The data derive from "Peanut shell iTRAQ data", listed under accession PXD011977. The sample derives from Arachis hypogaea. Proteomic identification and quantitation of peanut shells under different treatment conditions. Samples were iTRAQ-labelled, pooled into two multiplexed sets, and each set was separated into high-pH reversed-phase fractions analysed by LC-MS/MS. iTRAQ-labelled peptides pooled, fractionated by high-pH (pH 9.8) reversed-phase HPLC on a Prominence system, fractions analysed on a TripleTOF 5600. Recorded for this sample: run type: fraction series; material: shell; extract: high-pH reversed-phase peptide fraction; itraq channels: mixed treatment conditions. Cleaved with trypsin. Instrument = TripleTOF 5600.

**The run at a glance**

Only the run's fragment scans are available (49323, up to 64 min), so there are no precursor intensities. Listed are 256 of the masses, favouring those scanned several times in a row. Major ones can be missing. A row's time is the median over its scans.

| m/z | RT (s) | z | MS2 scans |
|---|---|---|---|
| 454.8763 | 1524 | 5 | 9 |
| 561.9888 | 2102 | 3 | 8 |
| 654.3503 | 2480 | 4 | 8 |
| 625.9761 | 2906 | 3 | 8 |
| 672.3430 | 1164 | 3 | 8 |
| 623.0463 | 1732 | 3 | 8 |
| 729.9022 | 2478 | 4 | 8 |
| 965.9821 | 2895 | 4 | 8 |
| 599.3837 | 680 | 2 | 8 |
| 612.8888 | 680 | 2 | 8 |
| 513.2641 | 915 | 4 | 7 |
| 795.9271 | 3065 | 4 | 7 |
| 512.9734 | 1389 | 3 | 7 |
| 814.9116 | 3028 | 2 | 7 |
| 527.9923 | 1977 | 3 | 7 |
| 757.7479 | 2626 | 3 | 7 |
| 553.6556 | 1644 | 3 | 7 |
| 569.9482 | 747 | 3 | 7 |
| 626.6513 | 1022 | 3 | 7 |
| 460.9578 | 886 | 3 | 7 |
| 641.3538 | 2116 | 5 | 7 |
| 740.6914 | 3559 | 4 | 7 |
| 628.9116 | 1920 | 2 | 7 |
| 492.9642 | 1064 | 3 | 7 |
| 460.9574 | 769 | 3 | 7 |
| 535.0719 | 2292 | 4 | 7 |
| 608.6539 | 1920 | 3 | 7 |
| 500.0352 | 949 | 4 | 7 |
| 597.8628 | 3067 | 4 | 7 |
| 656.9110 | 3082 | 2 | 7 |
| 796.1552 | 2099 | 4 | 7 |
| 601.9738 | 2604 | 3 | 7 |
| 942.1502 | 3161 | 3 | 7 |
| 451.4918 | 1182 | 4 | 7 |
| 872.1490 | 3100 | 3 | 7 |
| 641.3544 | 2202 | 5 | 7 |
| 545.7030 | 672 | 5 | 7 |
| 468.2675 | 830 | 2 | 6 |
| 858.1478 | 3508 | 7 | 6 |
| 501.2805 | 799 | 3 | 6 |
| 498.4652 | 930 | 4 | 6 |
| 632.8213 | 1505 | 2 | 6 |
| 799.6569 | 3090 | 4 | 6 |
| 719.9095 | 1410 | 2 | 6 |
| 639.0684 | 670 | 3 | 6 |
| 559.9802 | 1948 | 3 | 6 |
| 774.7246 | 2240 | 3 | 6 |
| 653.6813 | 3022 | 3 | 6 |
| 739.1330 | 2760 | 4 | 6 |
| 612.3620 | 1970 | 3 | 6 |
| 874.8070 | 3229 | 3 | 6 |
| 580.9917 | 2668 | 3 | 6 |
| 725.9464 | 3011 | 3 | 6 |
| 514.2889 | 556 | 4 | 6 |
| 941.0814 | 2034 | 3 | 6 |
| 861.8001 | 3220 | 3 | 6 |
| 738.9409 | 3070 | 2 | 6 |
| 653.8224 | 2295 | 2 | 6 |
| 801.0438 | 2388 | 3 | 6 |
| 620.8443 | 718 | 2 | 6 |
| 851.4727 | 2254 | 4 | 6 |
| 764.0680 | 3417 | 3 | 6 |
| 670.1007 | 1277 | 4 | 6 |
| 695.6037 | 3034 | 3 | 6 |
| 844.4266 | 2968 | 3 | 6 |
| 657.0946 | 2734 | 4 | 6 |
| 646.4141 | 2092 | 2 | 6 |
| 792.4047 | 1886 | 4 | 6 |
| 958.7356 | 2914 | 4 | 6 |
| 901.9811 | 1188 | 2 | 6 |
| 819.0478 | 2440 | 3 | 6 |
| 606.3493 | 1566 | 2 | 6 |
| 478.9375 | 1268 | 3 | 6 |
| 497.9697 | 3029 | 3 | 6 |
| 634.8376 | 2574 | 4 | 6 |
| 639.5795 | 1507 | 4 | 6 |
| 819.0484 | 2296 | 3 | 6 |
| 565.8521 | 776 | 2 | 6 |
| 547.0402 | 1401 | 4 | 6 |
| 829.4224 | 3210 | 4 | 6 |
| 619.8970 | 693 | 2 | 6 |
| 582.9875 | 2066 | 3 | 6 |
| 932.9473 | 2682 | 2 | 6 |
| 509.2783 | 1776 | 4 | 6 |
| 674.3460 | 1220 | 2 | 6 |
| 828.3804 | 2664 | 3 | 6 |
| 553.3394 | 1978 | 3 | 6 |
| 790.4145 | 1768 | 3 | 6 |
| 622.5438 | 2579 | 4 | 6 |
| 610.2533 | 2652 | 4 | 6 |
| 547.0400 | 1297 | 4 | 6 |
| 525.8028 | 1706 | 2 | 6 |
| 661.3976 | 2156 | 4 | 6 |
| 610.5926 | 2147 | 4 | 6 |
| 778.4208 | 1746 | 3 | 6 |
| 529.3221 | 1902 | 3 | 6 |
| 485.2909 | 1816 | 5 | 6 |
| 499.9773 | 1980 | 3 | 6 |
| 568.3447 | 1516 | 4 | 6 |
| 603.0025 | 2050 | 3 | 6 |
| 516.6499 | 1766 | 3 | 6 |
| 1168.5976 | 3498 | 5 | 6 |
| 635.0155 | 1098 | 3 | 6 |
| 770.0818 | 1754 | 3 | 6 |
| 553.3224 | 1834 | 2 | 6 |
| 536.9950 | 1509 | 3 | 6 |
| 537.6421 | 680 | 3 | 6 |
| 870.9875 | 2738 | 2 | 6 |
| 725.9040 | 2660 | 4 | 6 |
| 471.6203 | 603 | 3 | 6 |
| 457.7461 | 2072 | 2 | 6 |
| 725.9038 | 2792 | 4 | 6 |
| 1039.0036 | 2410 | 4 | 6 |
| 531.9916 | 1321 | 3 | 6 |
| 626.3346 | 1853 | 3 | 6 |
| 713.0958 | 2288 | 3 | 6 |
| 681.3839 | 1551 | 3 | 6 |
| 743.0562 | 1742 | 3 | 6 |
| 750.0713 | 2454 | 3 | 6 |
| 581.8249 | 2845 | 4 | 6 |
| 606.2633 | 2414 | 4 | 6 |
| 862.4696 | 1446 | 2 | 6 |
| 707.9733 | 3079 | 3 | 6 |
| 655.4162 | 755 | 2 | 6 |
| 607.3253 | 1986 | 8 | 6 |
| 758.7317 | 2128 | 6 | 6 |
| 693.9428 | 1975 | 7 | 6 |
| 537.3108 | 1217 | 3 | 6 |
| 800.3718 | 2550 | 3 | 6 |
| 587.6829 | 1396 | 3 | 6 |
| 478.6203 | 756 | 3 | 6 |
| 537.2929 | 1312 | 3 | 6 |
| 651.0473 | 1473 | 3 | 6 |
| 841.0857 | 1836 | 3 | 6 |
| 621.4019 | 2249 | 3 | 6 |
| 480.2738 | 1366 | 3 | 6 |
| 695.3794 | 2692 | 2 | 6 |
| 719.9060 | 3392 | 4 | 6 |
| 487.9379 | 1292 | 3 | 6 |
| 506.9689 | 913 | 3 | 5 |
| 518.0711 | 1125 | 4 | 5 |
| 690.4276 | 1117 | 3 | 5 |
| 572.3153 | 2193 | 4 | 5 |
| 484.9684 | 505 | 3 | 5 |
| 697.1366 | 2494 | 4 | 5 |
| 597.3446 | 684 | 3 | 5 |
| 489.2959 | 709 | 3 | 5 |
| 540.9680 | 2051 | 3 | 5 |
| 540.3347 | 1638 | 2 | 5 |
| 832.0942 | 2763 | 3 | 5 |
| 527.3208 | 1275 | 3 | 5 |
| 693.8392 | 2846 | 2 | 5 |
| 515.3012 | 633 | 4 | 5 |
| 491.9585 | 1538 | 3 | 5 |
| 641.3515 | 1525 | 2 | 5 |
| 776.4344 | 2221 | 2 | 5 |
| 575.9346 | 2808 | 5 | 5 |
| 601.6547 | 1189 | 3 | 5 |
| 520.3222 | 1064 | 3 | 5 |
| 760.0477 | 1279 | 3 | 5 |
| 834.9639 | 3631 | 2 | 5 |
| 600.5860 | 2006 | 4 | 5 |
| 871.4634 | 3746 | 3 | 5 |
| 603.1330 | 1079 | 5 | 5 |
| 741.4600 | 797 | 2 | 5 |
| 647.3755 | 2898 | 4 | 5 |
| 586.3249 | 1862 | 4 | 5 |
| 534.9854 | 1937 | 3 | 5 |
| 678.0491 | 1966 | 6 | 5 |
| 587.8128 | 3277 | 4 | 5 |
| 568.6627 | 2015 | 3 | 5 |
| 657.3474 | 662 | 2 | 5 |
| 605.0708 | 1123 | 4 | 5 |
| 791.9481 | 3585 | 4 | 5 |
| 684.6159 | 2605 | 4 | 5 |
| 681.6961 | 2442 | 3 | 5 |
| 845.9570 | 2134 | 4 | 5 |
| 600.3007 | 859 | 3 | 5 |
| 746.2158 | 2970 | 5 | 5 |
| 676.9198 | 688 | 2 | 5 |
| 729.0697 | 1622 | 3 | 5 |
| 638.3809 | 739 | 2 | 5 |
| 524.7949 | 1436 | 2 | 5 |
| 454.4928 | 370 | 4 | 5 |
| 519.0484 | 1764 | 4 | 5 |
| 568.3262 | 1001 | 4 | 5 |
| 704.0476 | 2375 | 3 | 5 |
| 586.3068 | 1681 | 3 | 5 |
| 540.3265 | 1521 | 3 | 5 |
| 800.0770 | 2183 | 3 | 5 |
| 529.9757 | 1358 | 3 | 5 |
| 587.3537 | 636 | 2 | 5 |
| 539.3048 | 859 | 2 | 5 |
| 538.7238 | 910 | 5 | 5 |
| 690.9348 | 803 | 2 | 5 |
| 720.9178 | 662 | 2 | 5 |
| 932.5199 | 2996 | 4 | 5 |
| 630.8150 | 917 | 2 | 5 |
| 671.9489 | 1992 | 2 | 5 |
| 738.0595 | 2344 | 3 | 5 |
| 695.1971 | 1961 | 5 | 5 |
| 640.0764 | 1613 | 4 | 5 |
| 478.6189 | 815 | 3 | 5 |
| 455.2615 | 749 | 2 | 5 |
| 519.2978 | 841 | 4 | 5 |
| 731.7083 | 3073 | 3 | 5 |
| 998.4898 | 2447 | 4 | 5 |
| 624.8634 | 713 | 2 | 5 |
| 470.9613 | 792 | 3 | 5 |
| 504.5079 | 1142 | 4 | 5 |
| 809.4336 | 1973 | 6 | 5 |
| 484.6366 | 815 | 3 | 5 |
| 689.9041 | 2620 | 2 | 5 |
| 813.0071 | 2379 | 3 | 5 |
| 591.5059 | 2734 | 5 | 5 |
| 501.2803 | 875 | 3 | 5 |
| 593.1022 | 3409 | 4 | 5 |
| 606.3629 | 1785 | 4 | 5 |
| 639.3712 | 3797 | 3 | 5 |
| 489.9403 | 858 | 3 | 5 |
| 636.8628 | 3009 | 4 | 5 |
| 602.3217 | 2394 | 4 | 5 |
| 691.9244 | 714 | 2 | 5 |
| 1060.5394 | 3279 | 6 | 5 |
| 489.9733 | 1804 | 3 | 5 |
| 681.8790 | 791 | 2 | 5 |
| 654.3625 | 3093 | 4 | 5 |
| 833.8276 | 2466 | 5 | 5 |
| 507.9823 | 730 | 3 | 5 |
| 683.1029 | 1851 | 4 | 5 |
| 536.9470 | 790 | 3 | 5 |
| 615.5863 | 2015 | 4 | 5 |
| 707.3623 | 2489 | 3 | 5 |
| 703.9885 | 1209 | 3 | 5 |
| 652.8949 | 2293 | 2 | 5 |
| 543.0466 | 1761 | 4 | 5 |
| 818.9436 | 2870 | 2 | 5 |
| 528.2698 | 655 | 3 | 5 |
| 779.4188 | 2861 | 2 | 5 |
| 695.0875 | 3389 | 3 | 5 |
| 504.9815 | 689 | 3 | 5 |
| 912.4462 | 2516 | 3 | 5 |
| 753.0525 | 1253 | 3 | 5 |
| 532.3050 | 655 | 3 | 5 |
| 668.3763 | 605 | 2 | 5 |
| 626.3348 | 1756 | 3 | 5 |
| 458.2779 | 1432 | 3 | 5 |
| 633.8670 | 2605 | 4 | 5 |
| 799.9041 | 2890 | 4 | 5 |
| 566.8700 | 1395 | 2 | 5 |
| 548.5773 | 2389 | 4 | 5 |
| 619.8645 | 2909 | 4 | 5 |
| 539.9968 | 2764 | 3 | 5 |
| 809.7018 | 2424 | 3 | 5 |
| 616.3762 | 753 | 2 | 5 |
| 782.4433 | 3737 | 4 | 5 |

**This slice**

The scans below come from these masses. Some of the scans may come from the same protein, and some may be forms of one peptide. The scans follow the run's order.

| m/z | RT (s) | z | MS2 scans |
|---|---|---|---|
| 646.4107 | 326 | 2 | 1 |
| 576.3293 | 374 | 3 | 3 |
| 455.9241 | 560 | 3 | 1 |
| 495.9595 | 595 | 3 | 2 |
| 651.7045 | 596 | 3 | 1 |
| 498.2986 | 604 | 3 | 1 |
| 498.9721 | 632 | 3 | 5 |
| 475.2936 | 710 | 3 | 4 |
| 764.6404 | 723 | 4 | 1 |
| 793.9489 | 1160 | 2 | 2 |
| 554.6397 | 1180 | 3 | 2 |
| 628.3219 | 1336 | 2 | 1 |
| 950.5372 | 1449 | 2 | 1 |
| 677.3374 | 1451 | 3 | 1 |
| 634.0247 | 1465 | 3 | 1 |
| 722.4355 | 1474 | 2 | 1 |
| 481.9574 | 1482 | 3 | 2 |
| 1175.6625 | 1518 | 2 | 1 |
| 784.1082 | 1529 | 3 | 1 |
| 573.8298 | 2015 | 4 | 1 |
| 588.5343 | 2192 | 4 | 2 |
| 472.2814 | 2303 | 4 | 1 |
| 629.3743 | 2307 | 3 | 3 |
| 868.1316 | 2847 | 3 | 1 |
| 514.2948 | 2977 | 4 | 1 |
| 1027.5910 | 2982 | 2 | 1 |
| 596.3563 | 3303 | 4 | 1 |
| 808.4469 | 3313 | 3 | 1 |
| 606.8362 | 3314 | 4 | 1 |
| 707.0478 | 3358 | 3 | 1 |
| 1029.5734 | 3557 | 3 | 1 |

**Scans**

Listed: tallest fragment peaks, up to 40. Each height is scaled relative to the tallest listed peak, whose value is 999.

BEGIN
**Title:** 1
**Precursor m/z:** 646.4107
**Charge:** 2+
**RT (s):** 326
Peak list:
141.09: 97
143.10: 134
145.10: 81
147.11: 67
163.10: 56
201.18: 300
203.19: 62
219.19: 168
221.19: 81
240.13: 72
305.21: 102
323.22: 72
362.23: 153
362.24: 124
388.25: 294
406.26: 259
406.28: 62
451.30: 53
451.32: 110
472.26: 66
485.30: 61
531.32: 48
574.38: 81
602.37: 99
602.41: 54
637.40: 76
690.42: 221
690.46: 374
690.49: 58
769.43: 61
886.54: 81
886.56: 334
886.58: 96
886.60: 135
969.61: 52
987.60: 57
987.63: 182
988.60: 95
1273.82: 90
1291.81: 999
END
Proposed peptides:
  (itraq8)-TPVPAAK(itraq8) (strong)
Protein: Nucleoplasmin-like domain-containing protein (Ahy_B03g068619, A0A445AA95)
Ion assignments: 406.26 is b1+; 451.32 is y1+; 485.30 is b2-H2O+; 574.38 is a3+; 602.37 is b3+; 637.40 is precursor-H2O++; 690.46 is y4+; 886.56 is y6+; 1291.81 is precursor+

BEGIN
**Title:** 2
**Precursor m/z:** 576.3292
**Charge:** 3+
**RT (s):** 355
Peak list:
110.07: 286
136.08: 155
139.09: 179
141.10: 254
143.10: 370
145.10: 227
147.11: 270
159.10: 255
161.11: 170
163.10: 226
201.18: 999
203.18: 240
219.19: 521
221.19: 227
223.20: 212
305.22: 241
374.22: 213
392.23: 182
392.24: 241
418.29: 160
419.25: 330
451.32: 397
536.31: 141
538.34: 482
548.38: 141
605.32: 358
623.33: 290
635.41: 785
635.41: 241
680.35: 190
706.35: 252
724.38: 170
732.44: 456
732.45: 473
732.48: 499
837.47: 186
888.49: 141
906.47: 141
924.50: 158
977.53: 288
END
Proposed peptides:
  (itraq8)-SSGSTLSAPPSK(itraq8) (very strong)
Protein: TCP domain-containing protein (Ahy_B04g069250, A0A444ZC14)
Ion assignments: 305.22 is whole tag; 392.24 is b1+; 451.32 is y1+; 536.31 is b3+; 538.34 is y2+; 605.32 is b4-H2O+; 623.33 is b4+; 635.41 is y3+; 724.38 is b5+; 732.45 is y4+; 837.47 is b6+; 906.47 is b7-H2O+; 924.50 is b7+; 977.53 is b8-H2O+

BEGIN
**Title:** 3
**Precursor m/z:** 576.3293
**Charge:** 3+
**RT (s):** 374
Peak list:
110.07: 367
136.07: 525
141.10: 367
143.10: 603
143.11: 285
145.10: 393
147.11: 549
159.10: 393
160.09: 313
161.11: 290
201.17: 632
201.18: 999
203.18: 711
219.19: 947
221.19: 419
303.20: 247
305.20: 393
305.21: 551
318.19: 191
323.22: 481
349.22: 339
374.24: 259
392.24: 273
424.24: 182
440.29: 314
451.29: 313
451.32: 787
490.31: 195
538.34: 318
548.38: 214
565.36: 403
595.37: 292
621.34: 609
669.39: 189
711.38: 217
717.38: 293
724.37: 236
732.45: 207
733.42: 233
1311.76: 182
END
The same precursor as scan 2 and at about the same time. The peaks in common include scan 2's b1+, b5+, y1+ and y4+.
Proposed peptides:
  (itraq8)-SSGSTLSAPPSK(itraq8) (strong)
Protein: TCP domain-containing protein (Ahy_B04g069250, A0A444ZC14)
Ion assignments: 305.21 is whole tag; 392.24 is b1+; 451.32 is y1+; 724.37 is b5+; 732.45 is y4+

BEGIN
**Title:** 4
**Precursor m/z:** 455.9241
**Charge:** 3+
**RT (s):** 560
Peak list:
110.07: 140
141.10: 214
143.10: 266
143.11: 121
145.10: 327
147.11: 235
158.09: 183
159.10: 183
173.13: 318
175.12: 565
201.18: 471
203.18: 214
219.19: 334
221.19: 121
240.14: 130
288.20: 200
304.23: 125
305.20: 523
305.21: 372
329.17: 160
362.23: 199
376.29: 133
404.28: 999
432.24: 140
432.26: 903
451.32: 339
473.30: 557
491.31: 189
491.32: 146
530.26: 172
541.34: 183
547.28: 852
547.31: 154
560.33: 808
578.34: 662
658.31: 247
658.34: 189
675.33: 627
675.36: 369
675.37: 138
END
Proposed peptides:
  (itraq8)-VSSIQN(deam)GSIR (very strong)
Protein: methionine--tRNA ligase (Ahy_A03g016141, A0A445E2D4)
Ion assignments: 158.09 is y1-NH3+; 175.12 is y1+; 288.20 is y2+; 305.21 is whole tag; 329.17 is y6-H2O++; 376.29 is a1+; 404.28 is b1+; 432.26 is y4+; 473.30 is b2-H2O+; 491.32 is b2+; 530.26 is y5-NH3+; 547.28 is y5+; 560.33 is b3-H2O+; 578.34 is b3+; 658.31 is y6-NH3+; 675.33 is y6+

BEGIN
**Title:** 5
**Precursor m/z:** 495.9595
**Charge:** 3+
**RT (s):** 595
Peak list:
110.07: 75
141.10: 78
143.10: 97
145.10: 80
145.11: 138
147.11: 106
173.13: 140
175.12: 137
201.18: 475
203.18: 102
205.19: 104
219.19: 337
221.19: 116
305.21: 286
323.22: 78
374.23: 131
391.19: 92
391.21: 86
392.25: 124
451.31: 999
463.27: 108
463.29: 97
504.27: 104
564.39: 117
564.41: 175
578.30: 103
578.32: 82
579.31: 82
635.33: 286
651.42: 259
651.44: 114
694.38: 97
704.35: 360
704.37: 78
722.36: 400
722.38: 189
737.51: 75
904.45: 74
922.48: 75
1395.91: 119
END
Proposed peptides:
  (itraq8)-SADGSLSLK(itraq8) (very strong)
Protein: Glutathione reductase (Ahy_B06g079905, A0A444YGG9)
Ion assignments: 392.25 is b1+; 451.31 is y1+; 463.27 is b2+; 564.39 is y2+; 635.33 is b4+; 651.44 is y3+; 704.35 is b5-H2O+; 722.36 is b5+; 922.48 is b7+

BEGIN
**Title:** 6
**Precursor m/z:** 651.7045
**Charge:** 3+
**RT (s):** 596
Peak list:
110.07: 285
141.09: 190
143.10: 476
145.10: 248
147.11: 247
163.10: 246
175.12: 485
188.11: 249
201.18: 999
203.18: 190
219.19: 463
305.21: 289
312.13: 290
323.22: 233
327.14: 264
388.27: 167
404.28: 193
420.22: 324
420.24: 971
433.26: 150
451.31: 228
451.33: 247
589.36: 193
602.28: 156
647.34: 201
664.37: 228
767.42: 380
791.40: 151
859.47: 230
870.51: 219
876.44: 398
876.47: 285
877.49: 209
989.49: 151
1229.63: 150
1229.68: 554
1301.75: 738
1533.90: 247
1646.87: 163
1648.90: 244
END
Proposed peptides:
  (itraq8)-DPQK(itraq8)PDNYLVR (strong)
Protein: Peptidase S26 domain-containing protein (Ahy_A02g009087, A0A445EFV3)
Ion assignments: 175.12 is y1+; 420.24 is b1+; 647.34 is y5-NH3+; 664.37 is y5+; 767.42 is y10++; 876.47 is y7+; 1533.90 is y10+

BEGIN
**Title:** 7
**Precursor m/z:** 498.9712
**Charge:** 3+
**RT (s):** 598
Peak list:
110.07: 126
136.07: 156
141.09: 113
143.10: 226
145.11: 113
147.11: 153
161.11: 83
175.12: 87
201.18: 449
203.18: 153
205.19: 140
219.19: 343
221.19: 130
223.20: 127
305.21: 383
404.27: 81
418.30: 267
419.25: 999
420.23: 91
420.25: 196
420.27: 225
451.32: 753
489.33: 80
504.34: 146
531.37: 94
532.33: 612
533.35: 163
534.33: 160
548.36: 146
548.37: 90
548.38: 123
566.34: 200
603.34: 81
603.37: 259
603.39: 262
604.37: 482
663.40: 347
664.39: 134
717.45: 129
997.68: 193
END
Proposed peptides:
  (itraq8)-NIALNPDK(itraq8) isolated at M+2 (strong)
Protein: NADH-cytochrome b5 reductase (Ahy_B10g100658, A0A444WXE2)
Ion assignments: 305.21 is whole tag; 419.25 is b1+; 451.32 is y1+; 504.34 is a2+; 532.33 is b2+; 566.34 is y2+; 603.37 is b3+; 663.40 is y3+

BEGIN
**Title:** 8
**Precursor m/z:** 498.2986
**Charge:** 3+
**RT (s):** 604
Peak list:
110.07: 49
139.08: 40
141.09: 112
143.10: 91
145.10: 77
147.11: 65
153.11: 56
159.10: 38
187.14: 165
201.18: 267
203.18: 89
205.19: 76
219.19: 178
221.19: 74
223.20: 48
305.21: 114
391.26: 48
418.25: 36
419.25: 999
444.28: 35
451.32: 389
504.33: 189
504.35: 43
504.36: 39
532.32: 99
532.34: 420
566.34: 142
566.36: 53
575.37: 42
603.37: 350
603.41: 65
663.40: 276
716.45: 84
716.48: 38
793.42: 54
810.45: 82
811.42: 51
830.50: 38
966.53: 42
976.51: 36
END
Proposed peptides:
  (itraq8)-NIALNPDK(itraq8) (very strong)
Protein: NADH-cytochrome b5 reductase (Ahy_B10g100658, A0A444WXE2)
Ion assignments: 305.21 is whole tag; 391.26 is a1+; 419.25 is b1+; 451.32 is y1+; 504.35 is a2+; 532.34 is b2+; 566.34 is y2+; 575.37 is a3+; 603.37 is b3+; 663.40 is y3+; 716.45 is b4+; 830.50 is b5+

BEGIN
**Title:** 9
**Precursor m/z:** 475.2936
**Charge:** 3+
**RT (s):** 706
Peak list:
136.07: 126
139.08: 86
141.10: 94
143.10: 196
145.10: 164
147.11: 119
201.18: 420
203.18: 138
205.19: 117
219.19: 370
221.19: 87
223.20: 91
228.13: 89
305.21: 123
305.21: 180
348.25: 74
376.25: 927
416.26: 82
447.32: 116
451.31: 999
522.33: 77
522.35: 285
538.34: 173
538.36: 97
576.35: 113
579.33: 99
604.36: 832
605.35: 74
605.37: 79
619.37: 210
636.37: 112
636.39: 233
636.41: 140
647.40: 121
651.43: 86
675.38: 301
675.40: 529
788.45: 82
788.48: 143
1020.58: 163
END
Proposed peptides:
  (itraq8)-IQEINAK(itraq8) (moderate)
Protein: AIG1-type G domain-containing protein (Ahy_A02g007260, A0A445EC73), if the peptide is right
Ion assignments: 305.21 is whole tag; 451.31 is y1+; 522.35 is y2+; 619.37 is y3-NH3+; 636.39 is y3+; 647.40 is a3+; 788.48 is b4+

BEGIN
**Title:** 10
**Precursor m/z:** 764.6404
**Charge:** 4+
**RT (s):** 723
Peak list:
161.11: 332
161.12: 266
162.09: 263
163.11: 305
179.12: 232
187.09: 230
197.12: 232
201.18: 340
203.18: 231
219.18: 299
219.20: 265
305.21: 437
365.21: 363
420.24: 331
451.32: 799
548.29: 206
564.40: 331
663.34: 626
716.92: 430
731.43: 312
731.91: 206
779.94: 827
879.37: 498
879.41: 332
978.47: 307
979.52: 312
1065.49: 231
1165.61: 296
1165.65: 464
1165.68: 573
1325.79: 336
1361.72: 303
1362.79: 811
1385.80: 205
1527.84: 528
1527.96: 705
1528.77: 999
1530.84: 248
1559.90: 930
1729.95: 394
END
Proposed peptides:
  (itraq8)-DQN(deam)SEVSSSSGNPVAASNPPVRPAGLGR (moderate)
Protein: a variant or close relative of AIG1-type G domain-containing protein (Ahy_A02g007260, A0A445EC73), if the peptide is right
Ion assignments: 305.21 is whole tag; 420.24 is b1+; 548.29 is b2+; 731.43 is y15++; 779.94 is y16++; 879.41 is b5+; 978.47 is b6+; 1065.49 is b7+; 1729.95 is y18+

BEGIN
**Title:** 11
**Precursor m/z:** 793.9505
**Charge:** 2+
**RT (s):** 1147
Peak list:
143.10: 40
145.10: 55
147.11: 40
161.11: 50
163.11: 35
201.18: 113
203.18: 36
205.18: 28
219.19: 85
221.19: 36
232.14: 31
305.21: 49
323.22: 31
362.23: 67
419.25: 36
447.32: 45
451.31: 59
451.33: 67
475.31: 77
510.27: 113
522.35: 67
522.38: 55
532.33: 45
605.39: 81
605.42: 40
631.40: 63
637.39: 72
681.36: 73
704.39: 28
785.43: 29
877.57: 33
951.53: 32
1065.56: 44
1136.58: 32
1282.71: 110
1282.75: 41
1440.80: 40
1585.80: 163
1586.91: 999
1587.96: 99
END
Proposed peptides:
  (itraq8)-GIGVFGN(deam)DAK(itraq8) (strong)
Protein: methionine--tRNA ligase (Ahy_A03g016141, A0A445E2D4)
Ion assignments: 362.23 is b1+; 447.32 is a2+; 475.31 is b2+; 522.35 is y2+; 631.40 is b4+; 637.39 is y3+; 785.43 is precursor-NH3++; 1065.56 is b8+; 1136.58 is b9+

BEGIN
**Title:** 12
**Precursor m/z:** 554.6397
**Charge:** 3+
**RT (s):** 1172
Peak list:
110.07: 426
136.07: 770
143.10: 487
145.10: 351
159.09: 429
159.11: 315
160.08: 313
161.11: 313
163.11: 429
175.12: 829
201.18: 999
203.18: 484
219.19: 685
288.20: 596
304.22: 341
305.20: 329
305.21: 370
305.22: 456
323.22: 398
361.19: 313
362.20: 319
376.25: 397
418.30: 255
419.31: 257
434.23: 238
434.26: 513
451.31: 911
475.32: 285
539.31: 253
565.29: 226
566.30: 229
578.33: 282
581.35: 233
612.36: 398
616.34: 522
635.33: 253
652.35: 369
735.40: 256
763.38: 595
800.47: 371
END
Proposed peptides:
  (itraq8)-ESNQVALNVDLR (very strong)
Protein: type I protein arginine methyltransferase (Ahy_A04g020799, A0A445DIK1)
Ion assignments: 175.12 is y1+; 288.20 is y2+; 434.26 is b1+; 616.34 is y5+; 635.33 is b3+; 763.38 is b4+; 800.47 is y7+

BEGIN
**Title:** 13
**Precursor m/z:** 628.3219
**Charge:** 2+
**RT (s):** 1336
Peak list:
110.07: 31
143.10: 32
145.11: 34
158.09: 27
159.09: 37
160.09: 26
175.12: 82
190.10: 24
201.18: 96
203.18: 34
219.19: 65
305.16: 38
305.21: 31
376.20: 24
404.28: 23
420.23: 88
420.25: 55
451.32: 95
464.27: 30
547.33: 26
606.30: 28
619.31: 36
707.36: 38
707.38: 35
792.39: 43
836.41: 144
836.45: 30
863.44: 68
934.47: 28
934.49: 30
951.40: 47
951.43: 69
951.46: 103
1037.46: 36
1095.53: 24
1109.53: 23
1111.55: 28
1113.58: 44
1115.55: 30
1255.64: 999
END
Proposed peptides:
  (itraq8)-DEGWAAFR (very strong)
Protein: Transcription factor Pur-alpha 1 (Ahy_A04g020325, A0A444ZHK3)
Ion assignments: 158.09 is y1-NH3+; 159.09 is imm(W); 175.12 is y1+; 305.16 is y2-NH3+; 305.21 is whole tag; 376.20 is y3-NH3+; 420.23 is b1+; 464.27 is y4+; 606.30 is b3+; 619.31 is precursor-H2O++; 707.36 is y6+; 792.39 is b4+; 836.41 is y7+; 863.44 is b5+; 934.47 is b6+; 1255.64 is precursor+

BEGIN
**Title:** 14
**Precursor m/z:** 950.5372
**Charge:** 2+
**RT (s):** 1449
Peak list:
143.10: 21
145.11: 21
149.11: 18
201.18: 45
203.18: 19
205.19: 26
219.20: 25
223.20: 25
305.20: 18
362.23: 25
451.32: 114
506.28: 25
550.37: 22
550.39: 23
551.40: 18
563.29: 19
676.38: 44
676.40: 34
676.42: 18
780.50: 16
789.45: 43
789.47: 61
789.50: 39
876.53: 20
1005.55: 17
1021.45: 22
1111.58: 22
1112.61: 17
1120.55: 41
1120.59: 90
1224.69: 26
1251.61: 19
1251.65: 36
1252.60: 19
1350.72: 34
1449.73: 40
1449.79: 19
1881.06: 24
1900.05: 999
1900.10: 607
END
Proposed peptides:
  (itraq8)-GGSGLISEDMVVK(itraq8) (very strong)
Protein: NADH-cytochrome b5 reductase (Ahy_B10g100658, A0A444WXE2)
Ion assignments: 362.23 is b1+; 451.32 is y1+; 506.28 is b3+; 550.39 is y2+; 676.40 is b5+; 780.50 is y4+; 789.47 is b6+; 1005.55 is b8+; 1111.58 is y7+; 1120.59 is b9+; 1224.69 is y8+; 1251.61 is b10+; 1449.73 is b12+; 1900.05 is precursor+

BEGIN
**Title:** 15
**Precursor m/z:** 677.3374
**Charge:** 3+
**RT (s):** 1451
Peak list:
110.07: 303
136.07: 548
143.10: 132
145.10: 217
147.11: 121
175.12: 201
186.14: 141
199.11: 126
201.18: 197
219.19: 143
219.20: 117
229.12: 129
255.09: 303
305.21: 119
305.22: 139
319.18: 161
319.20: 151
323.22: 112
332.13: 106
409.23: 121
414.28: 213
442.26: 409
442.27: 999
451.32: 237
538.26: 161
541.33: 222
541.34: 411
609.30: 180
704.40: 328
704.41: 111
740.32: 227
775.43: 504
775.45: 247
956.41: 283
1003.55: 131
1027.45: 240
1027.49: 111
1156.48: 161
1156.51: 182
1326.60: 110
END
Proposed peptides:
  (itraq8)-HVYAVEASEMAEYAR (very strong)
Protein: type I protein arginine methyltransferase (Ahy_A04g020799, A0A445DIK1)
Ion assignments: 110.07 is imm(H); 136.07 is imm(Y); 175.12 is y1+; 332.13 is int. EMA; 409.23 is y3+; 414.28 is a1+; 442.27 is b1+; 538.26 is y4+; 541.34 is b2+; 609.30 is y5+; 704.40 is b3+; 775.43 is b4+; 956.41 is y8+; 1003.55 is b6+; 1027.45 is y9+; 1156.48 is y10+; 1326.60 is y12+

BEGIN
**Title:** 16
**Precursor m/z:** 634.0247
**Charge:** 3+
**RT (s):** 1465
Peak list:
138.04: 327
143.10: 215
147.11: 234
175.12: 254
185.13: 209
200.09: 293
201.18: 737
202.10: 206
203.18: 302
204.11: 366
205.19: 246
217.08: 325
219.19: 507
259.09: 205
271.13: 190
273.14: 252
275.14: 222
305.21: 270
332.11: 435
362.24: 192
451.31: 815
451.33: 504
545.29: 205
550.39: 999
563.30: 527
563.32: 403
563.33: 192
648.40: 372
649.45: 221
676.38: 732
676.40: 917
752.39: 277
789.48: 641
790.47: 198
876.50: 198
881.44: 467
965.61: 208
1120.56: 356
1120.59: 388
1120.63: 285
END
Same neutral mass as scan 14, in a different charge state and at about the same time. Recurring here: that scan's b1+, b5+, b6+, b9+, y1+ and y2+.
Proposed peptides:
  (itraq8)-GGSGLISEDMVVK(itraq8) (very strong)
Protein: NADH-cytochrome b5 reductase (Ahy_B10g100658, A0A444WXE2)
Ion assignments: 332.11 is int. SED; 362.24 is b1+; 451.31 is y1+; 545.29 is b4-H2O+; 550.39 is y2+; 563.32 is b4+; 649.45 is y3+; 676.40 is b5+; 789.48 is b6+; 876.50 is b7+; 1120.59 is b9+

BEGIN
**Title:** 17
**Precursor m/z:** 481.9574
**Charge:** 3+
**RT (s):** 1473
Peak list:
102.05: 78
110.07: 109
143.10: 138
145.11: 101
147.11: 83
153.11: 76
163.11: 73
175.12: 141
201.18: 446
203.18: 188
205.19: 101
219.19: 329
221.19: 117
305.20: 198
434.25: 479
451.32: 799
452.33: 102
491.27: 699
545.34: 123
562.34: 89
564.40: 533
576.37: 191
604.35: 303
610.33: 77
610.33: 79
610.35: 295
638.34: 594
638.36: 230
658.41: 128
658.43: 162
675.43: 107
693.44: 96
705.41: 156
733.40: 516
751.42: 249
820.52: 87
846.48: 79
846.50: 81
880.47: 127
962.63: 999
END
Proposed peptides:
  (itraq8)-EGFIELK(itraq8) (weak)
  (itraq8)-EGFLELK(itraq8) (weak)
The I/L forms fit the peaks equally well.
Protein: Serine aminopeptidase S33 domain-containing protein (Ahy_B01g054973, A0A445AUM7)
Ion assignments (best match): 102.05 is imm(E); 434.25 is b1+; 451.32 is y1+; 491.27 is b2+; 564.40 is y2+; 610.35 is a3+; 638.34 is b3+; 675.43 is y3-H2O+; 693.44 is y3+; 751.42 is b4+; 880.47 is b5+

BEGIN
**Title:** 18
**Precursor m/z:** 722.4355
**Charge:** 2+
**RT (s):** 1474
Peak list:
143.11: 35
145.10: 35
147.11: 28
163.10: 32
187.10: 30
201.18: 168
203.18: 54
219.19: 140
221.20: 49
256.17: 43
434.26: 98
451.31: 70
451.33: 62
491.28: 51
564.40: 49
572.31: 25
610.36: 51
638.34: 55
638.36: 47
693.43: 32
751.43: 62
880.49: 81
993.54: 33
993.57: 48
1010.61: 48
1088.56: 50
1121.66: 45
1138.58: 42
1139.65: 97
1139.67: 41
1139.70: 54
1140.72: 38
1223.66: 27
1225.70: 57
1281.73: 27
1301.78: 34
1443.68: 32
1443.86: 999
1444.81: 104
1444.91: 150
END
Proposed peptides:
  (itraq8)-EGFIELK(itraq8) (weak)
  (itraq8)-EGFLELK(itraq8) (weak)
The I/L forms fit the peaks equally well.
Protein: Serine aminopeptidase S33 domain-containing protein (Ahy_B01g054973, A0A445AUM7)
Ion assignments (best match): 434.26 is b1+; 451.31 is y1+; 491.28 is b2+; 564.40 is y2+; 638.34 is b3+; 693.43 is y3+; 751.43 is b4+; 880.49 is b5+; 993.57 is b6+; 1010.61 is y6+; 1443.86 is precursor+

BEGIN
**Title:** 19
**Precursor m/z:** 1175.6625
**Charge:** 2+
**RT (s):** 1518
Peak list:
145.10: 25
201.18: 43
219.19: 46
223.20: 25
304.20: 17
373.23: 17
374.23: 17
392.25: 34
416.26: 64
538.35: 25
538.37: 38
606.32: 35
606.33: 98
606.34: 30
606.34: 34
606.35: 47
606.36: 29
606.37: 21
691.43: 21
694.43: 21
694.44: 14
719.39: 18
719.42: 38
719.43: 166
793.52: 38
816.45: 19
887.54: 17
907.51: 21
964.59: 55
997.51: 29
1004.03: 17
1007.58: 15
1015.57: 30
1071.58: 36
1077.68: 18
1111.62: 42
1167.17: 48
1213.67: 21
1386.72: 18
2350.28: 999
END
Proposed peptides:
  (itraq8)-SVDLPAQEEIGNVGVSK(itraq8) (very strong)
Protein: Transcription factor Pur-alpha 1 (Ahy_A04g020325, A0A444ZHK3)
Ion assignments: 392.25 is b1+; 538.35 is y2+; 606.34 is b3+; 691.43 is a4+; 694.44 is y4+; 719.43 is b4+; 793.52 is y5+; 816.45 is y13++; 964.59 is y7+; 1015.57 is b7+; 1386.72 is b10+

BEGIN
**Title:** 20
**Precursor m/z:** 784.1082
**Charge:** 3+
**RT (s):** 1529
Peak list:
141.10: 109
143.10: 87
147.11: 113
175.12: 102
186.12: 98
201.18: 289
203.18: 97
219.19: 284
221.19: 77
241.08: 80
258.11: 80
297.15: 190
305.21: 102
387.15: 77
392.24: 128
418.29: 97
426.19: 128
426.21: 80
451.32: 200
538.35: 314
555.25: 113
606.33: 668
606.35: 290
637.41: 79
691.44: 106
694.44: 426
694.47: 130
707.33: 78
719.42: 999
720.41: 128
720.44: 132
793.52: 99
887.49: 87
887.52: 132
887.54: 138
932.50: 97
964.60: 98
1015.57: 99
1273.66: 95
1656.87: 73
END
The same neutral mass as scan 19, at another charge and at about the same time. Shared peaks include scan 19's b3+, b4+, b7+, y2+, y4+ and y5+.
Proposed peptides:
  (itraq8)-SVDLPAQEEIGNVGVSK(itraq8) (very strong)
Protein: Transcription factor Pur-alpha 1 (Ahy_A04g020325, A0A444ZHK3)
Ion assignments: 258.11 is int. QE; 297.15 is int. PAQ; 392.24 is b1+; 451.32 is y1+; 538.35 is y2+; 606.33 is b3+; 637.41 is y3+; 694.44 is y4+; 719.42 is b4+; 793.52 is y5+; 887.52 is b6+; 1015.57 is b7+; 1273.66 is b9+; 1656.87 is b13+

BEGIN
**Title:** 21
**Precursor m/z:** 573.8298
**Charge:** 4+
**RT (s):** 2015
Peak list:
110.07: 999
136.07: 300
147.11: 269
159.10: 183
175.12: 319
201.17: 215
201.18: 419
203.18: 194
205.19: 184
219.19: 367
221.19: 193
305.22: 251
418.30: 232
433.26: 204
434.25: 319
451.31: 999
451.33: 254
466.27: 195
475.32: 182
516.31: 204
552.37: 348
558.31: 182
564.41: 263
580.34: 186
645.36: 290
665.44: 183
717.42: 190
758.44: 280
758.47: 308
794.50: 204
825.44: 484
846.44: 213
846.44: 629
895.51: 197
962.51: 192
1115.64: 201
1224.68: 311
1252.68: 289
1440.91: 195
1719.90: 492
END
Proposed peptides:
  (itraq8)-QFHEIVGHFVEITK(itraq8) (very strong)
Protein: Transcription factor Pur-alpha 1 (Ahy_A04g020325, A0A444ZHK3)
Ion assignments: 110.07 is imm(H); 451.31 is y1+; 552.37 is y2+; 558.31 is b7++; 580.34 is b2+; 665.44 is y3+; 794.50 is y4+; 846.44 is b4+; 1224.68 is a8+; 1252.68 is b8+

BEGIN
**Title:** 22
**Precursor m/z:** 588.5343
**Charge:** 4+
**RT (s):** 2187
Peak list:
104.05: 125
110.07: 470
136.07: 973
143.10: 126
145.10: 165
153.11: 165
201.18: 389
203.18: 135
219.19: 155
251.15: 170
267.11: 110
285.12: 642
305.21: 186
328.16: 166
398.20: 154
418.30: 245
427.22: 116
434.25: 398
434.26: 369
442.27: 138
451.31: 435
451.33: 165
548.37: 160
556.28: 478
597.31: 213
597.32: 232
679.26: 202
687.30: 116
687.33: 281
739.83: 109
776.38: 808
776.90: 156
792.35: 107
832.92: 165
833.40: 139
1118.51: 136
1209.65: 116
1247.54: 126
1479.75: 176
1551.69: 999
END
Proposed peptides:
  (itraq8)-EYYLYRDEDIMGTLHE (very strong)
Protein: Protein groES (Ahy_A02g007804, A0A445EDG5)
Ion assignments: 104.05 is imm(M); 110.07 is imm(H); 136.07 is imm(Y); 267.11 is y2-H2O+; 285.12 is y2+; 398.20 is y3+; 434.25 is b1+; 556.28 is y5+; 597.32 is b2+; 687.30 is y6+; 739.83 is y12++; 776.38 is b9++; 832.92 is b10++

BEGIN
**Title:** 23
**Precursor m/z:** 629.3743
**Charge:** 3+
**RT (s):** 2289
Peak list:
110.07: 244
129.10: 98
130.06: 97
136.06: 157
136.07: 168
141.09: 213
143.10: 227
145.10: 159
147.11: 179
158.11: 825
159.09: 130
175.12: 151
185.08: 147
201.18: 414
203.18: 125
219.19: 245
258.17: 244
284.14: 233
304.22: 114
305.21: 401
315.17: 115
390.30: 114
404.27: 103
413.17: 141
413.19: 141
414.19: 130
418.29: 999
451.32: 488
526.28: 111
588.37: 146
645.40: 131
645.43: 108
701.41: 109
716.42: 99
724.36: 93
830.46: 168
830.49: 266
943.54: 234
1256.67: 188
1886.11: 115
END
Proposed peptides:
  (itraq8)-IPWEILNAGHK(itraq8) (very strong)
Protein: methionine--tRNA ligase (Ahy_A03g016141, A0A445E2D4)
Ion assignments: 110.07 is imm(H); 159.09 is imm(W); 305.21 is whole tag; 390.30 is a1+; 418.29 is b1+; 451.32 is y1+; 588.37 is y2+; 645.40 is y3+; 701.41 is b3+; 716.42 is y4+; 830.46 is b4+; 830.49 is y5+; 943.54 is b5+

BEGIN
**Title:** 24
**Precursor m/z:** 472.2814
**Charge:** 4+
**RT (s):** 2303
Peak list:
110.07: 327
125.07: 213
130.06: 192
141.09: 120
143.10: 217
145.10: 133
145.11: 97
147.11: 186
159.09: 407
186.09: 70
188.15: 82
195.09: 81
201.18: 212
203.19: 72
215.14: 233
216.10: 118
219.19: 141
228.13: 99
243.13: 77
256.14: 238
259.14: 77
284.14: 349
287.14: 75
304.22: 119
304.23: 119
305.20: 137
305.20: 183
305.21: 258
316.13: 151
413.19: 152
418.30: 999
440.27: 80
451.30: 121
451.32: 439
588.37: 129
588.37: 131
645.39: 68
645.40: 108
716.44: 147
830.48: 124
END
Same neutral mass as scan 23, in a different charge state and at about the same time. The peaks in common include that scan's b1+, y1+, y2+, y3+ and y4+.
Proposed peptides:
  (itraq8)-IPWEILNAGHK(itraq8) (very strong)
Protein: methionine--tRNA ligase (Ahy_A03g016141, A0A445E2D4)
Ion assignments: 110.07 is imm(H); 159.09 is imm(W); 305.21 is whole tag; 418.30 is b1+; 451.32 is y1+; 588.37 is y2+; 645.40 is y3+; 716.44 is y4+; 830.48 is b4+

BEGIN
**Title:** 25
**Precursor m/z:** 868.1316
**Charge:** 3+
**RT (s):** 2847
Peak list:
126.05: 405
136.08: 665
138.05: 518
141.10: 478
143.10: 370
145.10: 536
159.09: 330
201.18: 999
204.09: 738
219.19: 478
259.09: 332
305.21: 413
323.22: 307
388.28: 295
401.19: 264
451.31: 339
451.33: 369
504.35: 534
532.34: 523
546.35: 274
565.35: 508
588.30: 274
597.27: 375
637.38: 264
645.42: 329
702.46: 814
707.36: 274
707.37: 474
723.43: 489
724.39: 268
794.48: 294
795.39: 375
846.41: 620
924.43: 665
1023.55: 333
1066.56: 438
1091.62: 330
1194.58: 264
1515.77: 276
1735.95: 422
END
Proposed peptides:
  (itraq8)-EMTEEVTSILVADGVSGEK(itraq8) (weak)
Protein: FAD-binding FR-type domain-containing protein (Ahy_A09g042124, A0A445BET8), if the peptide is right
Ion assignments: 305.21 is whole tag; 637.38 is y3+; 707.37 is y4-NH3+; 795.39 is b4+; 924.43 is b5+; 1066.56 is y8+

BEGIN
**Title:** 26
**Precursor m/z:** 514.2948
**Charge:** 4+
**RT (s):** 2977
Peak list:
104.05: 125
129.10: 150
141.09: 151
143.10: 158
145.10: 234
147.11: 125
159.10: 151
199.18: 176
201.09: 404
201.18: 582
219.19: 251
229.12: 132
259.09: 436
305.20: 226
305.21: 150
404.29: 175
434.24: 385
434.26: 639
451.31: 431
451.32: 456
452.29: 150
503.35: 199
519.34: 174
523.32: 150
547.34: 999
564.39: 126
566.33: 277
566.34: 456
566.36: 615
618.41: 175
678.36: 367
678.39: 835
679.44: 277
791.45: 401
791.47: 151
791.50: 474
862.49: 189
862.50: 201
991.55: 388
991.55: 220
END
Proposed peptides:
  (itraq8)-ELMLAEEAALLDK(itraq8) (very strong)
Protein: MICOS complex subunit MIC60 (Ahy_B03g063449, A0A444ZX73)
Ion assignments: 104.05 is imm(M); 305.21 is whole tag; 434.26 is b1+; 451.32 is y1+; 519.34 is a2+; 523.32 is y7-H2O++; 547.34 is b2+; 566.34 is y2+; 678.39 is b3+; 679.44 is y3+; 791.47 is b4+; 862.50 is b5+; 991.55 is b6+

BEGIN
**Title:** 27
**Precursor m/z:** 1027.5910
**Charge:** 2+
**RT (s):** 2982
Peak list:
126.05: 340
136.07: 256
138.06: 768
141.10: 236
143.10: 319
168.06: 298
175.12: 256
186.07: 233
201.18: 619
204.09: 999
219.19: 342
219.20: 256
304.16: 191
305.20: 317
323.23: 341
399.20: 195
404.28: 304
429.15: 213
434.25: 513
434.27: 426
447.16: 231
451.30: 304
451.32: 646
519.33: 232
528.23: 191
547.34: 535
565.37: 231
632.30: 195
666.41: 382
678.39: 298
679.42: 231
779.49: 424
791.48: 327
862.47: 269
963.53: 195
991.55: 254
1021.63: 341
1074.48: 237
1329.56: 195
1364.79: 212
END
Same neutral mass as scan 26, at another charge and at about the same time. Recurring here: scan 26's b2+, b3+, b4+, b6+ and y1+.
Proposed peptides:
  (itraq8)-ELMLAEEAALLDK(itraq8) (very strong)
Protein: MICOS complex subunit MIC60 (Ahy_B03g063449, A0A444ZX73)
Ion assignments: 451.32 is y1+; 547.34 is b2+; 678.39 is b3+; 679.42 is y3+; 791.48 is b4+; 991.55 is b6+

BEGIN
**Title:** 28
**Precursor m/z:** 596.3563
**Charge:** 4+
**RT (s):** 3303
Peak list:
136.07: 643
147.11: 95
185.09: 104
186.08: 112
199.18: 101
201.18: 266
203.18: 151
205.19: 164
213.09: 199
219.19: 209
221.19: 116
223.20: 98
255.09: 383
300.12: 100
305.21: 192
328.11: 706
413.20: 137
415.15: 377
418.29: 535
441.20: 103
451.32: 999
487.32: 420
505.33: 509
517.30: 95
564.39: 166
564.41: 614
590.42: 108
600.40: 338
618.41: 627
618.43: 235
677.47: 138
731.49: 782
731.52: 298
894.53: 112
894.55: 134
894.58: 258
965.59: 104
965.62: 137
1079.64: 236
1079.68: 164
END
Proposed peptides:
  (itraq8)-ISLLYANVSPDDILLK(itraq8) (very strong)
Protein: NADH-cytochrome b5 reductase (Ahy_B10g100658, A0A444WXE2)
Ion assignments: 136.07 is imm(Y); 185.09 is int. SP; 186.08 is int. AN; 213.09 is int. PD; 300.12 is int. SPD; 305.21 is whole tag; 328.11 is int. PDD; 418.29 is b1+; 441.20 is int. PDDI; 451.32 is y1+; 487.32 is b2-H2O+; 505.33 is b2+; 590.42 is a3+; 600.40 is b3-H2O+; 618.41 is b3+; 731.49 is b4+; 894.55 is b5+; 965.59 is b6+; 1079.64 is b7+

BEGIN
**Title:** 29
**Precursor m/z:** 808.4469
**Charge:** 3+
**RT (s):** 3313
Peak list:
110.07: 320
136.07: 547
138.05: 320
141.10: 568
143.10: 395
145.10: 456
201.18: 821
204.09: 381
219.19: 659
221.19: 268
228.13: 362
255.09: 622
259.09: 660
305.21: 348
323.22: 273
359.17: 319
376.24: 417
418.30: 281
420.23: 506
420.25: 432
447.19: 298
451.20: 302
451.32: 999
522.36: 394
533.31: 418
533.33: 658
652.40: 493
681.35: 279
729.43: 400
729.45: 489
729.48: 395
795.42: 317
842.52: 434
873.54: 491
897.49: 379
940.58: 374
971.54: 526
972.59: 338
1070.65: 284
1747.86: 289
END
Proposed peptides:
  (itraq8)-DLPVLEVELDVDEMAK(itraq8) (very strong)
Protein: Peptidase S26 domain-containing protein (Ahy_A02g009087, A0A445EFV3)
Ion assignments: 305.21 is whole tag; 420.25 is b1+; 451.32 is y1+; 522.36 is y2+; 533.33 is b2+; 729.45 is b4+; 842.52 is b5+; 897.49 is y13++; 1070.65 is b7+

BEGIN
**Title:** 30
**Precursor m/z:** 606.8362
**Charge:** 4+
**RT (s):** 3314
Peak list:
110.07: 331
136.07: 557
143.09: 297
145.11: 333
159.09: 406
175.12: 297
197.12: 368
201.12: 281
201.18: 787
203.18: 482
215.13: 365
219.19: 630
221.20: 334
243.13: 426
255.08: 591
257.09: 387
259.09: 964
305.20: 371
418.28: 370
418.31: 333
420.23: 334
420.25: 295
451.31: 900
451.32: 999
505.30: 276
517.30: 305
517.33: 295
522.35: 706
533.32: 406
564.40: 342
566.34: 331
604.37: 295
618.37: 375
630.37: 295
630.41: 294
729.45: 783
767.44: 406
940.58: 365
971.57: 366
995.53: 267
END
Proposed peptides:
  (itraq8)-DLPVLEVELDVDEMAK(itraq8) isolated at M+1 (strong)
Protein: Peptidase S26 domain-containing protein (Ahy_A02g009087, A0A445EFV3)
Ion assignments: 451.32 is y1+; 522.35 is y2+; 533.32 is b2+; 630.37 is b3+; 729.45 is b4+; 971.57 is b6+

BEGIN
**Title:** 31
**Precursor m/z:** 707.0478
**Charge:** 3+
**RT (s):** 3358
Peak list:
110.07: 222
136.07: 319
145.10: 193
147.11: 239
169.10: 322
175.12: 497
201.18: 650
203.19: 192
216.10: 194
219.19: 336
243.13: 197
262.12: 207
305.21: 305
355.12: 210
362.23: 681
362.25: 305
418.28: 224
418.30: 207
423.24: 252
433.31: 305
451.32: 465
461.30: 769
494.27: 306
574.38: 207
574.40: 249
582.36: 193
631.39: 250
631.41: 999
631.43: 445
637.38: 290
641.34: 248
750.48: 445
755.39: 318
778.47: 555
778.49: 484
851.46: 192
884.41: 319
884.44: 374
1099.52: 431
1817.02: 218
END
Proposed peptides:
  (itraq8)-GVLGFLESQENFAFTR (very strong)
Protein: DNA-directed RNA polymerase subunit beta (Ahy_B10g104612, A0A444X610)
Ion assignments: 175.12 is y1+; 243.13 is int. LE; 262.12 is int. NF; 305.21 is whole tag; 362.23 is b1+; 423.24 is y3+; 433.31 is a2+; 461.30 is b2+; 494.27 is y4+; 574.38 is b3+; 631.41 is b4+; 641.34 is y5+; 750.48 is a5+; 755.39 is y6+; 778.47 is b5+; 884.41 is y7+; 1099.52 is y9+

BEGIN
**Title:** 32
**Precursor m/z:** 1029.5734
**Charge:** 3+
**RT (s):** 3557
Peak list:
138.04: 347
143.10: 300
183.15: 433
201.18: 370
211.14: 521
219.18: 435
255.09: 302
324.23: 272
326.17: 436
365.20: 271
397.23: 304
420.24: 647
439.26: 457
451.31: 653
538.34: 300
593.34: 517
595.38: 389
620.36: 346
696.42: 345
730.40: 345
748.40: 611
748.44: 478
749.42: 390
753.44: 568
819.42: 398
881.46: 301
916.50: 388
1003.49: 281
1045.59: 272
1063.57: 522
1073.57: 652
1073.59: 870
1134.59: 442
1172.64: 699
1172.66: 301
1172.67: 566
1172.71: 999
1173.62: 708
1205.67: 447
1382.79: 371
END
Proposed peptides:
  (itraq8)-DLSQPIDVPLLDATVAAFYGTGSK(itraq8) (very strong)
Protein: methionine--tRNA ligase (Ahy_A03g016141, A0A445E2D4)
Ion assignments: 324.23 is int. PLL; 420.24 is b1+; 451.31 is y1+; 538.34 is y2+; 595.38 is y3+; 620.36 is b3+; 696.42 is y4+; 730.40 is b4-H2O+; 748.40 is b4+; 753.44 is y5+; 916.50 is y6+; 1063.57 is y7+; 1073.57 is b7+; 1134.59 is y8+; 1172.64 is b8+; 1205.67 is y9+; 1382.79 is b10+

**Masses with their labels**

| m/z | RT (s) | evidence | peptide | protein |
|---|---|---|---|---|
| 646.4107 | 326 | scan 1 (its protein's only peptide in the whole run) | (itraq8)-TPVPAAK(itraq8) | Nucleoplasmin-like domain-containing protein (A0A445AA95) (rests on one peptide) |
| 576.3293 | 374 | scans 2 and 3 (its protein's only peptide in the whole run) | (itraq8)-SSGSTLSAPPSK(itraq8) | TCP domain-containing protein (A0A444ZC14) (rests on one peptide) |
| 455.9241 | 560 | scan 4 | (itraq8)-VSSIQN(deam)GSIR | methionine--tRNA ligase (A0A445E2D4) |
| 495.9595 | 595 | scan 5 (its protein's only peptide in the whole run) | (itraq8)-SADGSLSLK(itraq8) | Glutathione reductase (A0A444YGG9) (rests on one peptide) |
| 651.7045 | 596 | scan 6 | (itraq8)-DPQK(itraq8)PDNYLVR | Peptidase S26 domain-containing protein (A0A445EFV3) |
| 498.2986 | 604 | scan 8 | (itraq8)-NIALNPDK(itraq8) | NADH-cytochrome b5 reductase (A0A444WXE2) |
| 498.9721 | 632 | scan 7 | (itraq8)-NIALNPDK(itraq8) isolated at M+2 | NADH-cytochrome b5 reductase (A0A444WXE2) |
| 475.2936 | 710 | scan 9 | (itraq8)-IQEINAK(itraq8) (uncertain) | AIG1-type G domain-containing protein (A0A445EC73), if the peptide is right |
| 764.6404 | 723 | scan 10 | (itraq8)-DQN(deam)SEVSSSSGNPVAASNPPVRPAGLGR (uncertain) | a variant or close relative of AIG1-type G domain-containing protein (A0A445EC73), if the peptide is right |
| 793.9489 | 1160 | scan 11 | (itraq8)-GIGVFGN(deam)DAK(itraq8) | methionine--tRNA ligase (A0A445E2D4) |
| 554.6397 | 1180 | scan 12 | (itraq8)-ESNQVALNVDLR | type I protein arginine methyltransferase (A0A445DIK1) |
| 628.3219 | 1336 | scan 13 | (itraq8)-DEGWAAFR | Transcription factor Pur-alpha 1 (A0A444ZHK3) |
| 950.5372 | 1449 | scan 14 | (itraq8)-GGSGLISEDMVVK(itraq8) | NADH-cytochrome b5 reductase (A0A444WXE2) |
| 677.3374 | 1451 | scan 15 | (itraq8)-HVYAVEASEMAEYAR | type I protein arginine methyltransferase (A0A445DIK1) |
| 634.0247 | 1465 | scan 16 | (itraq8)-GGSGLISEDMVVK(itraq8) | NADH-cytochrome b5 reductase (A0A444WXE2) |
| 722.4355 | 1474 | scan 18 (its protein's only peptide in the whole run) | (itraq8)-EGFIELK(itraq8) (I or L uncertain) | Serine aminopeptidase S33 domain-containing protein (A0A445AUM7) (rests on one peptide) |
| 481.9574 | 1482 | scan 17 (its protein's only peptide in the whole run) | (itraq8)-EGFIELK(itraq8) (I or L uncertain) | Serine aminopeptidase S33 domain-containing protein (A0A445AUM7) (rests on one peptide) |
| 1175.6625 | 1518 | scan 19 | (itraq8)-SVDLPAQEEIGNVGVSK(itraq8) | Transcription factor Pur-alpha 1 (A0A444ZHK3) |
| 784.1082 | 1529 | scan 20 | (itraq8)-SVDLPAQEEIGNVGVSK(itraq8) | Transcription factor Pur-alpha 1 (A0A444ZHK3) |
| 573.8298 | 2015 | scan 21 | (itraq8)-QFHEIVGHFVEITK(itraq8) | Transcription factor Pur-alpha 1 (A0A444ZHK3) |
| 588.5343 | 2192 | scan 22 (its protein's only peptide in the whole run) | (itraq8)-EYYLYRDEDIMGTLHE | Protein groES (A0A445EDG5) (rests on one peptide) |
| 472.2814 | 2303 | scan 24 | (itraq8)-IPWEILNAGHK(itraq8) | methionine--tRNA ligase (A0A445E2D4) |
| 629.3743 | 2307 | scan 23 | (itraq8)-IPWEILNAGHK(itraq8) | methionine--tRNA ligase (A0A445E2D4) |
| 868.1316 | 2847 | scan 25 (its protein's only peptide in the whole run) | (itraq8)-EMTEEVTSILVADGVSGEK(itraq8) (uncertain) | FAD-binding FR-type domain-containing protein (A0A445BET8), if the peptide is right (rests on one peptide) |
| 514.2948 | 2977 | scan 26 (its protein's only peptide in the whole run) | (itraq8)-ELMLAEEAALLDK(itraq8) | MICOS complex subunit MIC60 (A0A444ZX73) (rests on one peptide) |
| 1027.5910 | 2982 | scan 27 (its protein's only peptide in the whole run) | (itraq8)-ELMLAEEAALLDK(itraq8) | MICOS complex subunit MIC60 (A0A444ZX73) (rests on one peptide) |
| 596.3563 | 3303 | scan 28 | (itraq8)-ISLLYANVSPDDILLK(itraq8) | NADH-cytochrome b5 reductase (A0A444WXE2) |
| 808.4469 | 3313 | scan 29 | (itraq8)-DLPVLEVELDVDEMAK(itraq8) | Peptidase S26 domain-containing protein (A0A445EFV3) |
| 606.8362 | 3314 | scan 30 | (itraq8)-DLPVLEVELDVDEMAK(itraq8) isolated at M+1 | Peptidase S26 domain-containing protein (A0A445EFV3) |
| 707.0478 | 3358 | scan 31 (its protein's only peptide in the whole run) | (itraq8)-GVLGFLESQENFAFTR | DNA-directed RNA polymerase subunit beta (A0A444X610) (rests on one peptide) |
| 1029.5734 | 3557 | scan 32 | (itraq8)-DLSQPIDVPLLDATVAAFYGTGSK(itraq8) | methionine--tRNA ligase (A0A445E2D4) |

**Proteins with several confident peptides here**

- Scans 4, 11, 23, 24 and 32: 4 peptides of methionine--tRNA ligase (Ahy_A03g016141, A0A445E2D4). These scans cover residues 412-421, 613-623, 900-909 and 955-978 of its 2009 residues.
- Scans 6, 29 and 30: 2 peptides of Peptidase S26 domain-containing protein (Ahy_A02g009087, A0A445EFV3). These scans cover residues 127-137 and 220-235 of its 239 residues.
- Scans 7, 8, 14, 16 and 28: 3 peptides of NADH-cytochrome b5 reductase (Ahy_B10g100658, A0A444WXE2). These scans cover residues 77-84, 227-242 and 270-282 of its 335 residues.
- Scans 12 and 15: 2 peptides of type I protein arginine methyltransferase (Ahy_A04g020799, A0A445DIK1). These scans cover residues 60-71 and 218-232 of its 550 residues.
- Scans 13, 19, 20 and 21: 3 peptides of Transcription factor Pur-alpha 1 (Ahy_A04g020325, A0A444ZHK3). These scans cover residues 140-147, 202-218 and 262-275 of its 294 residues.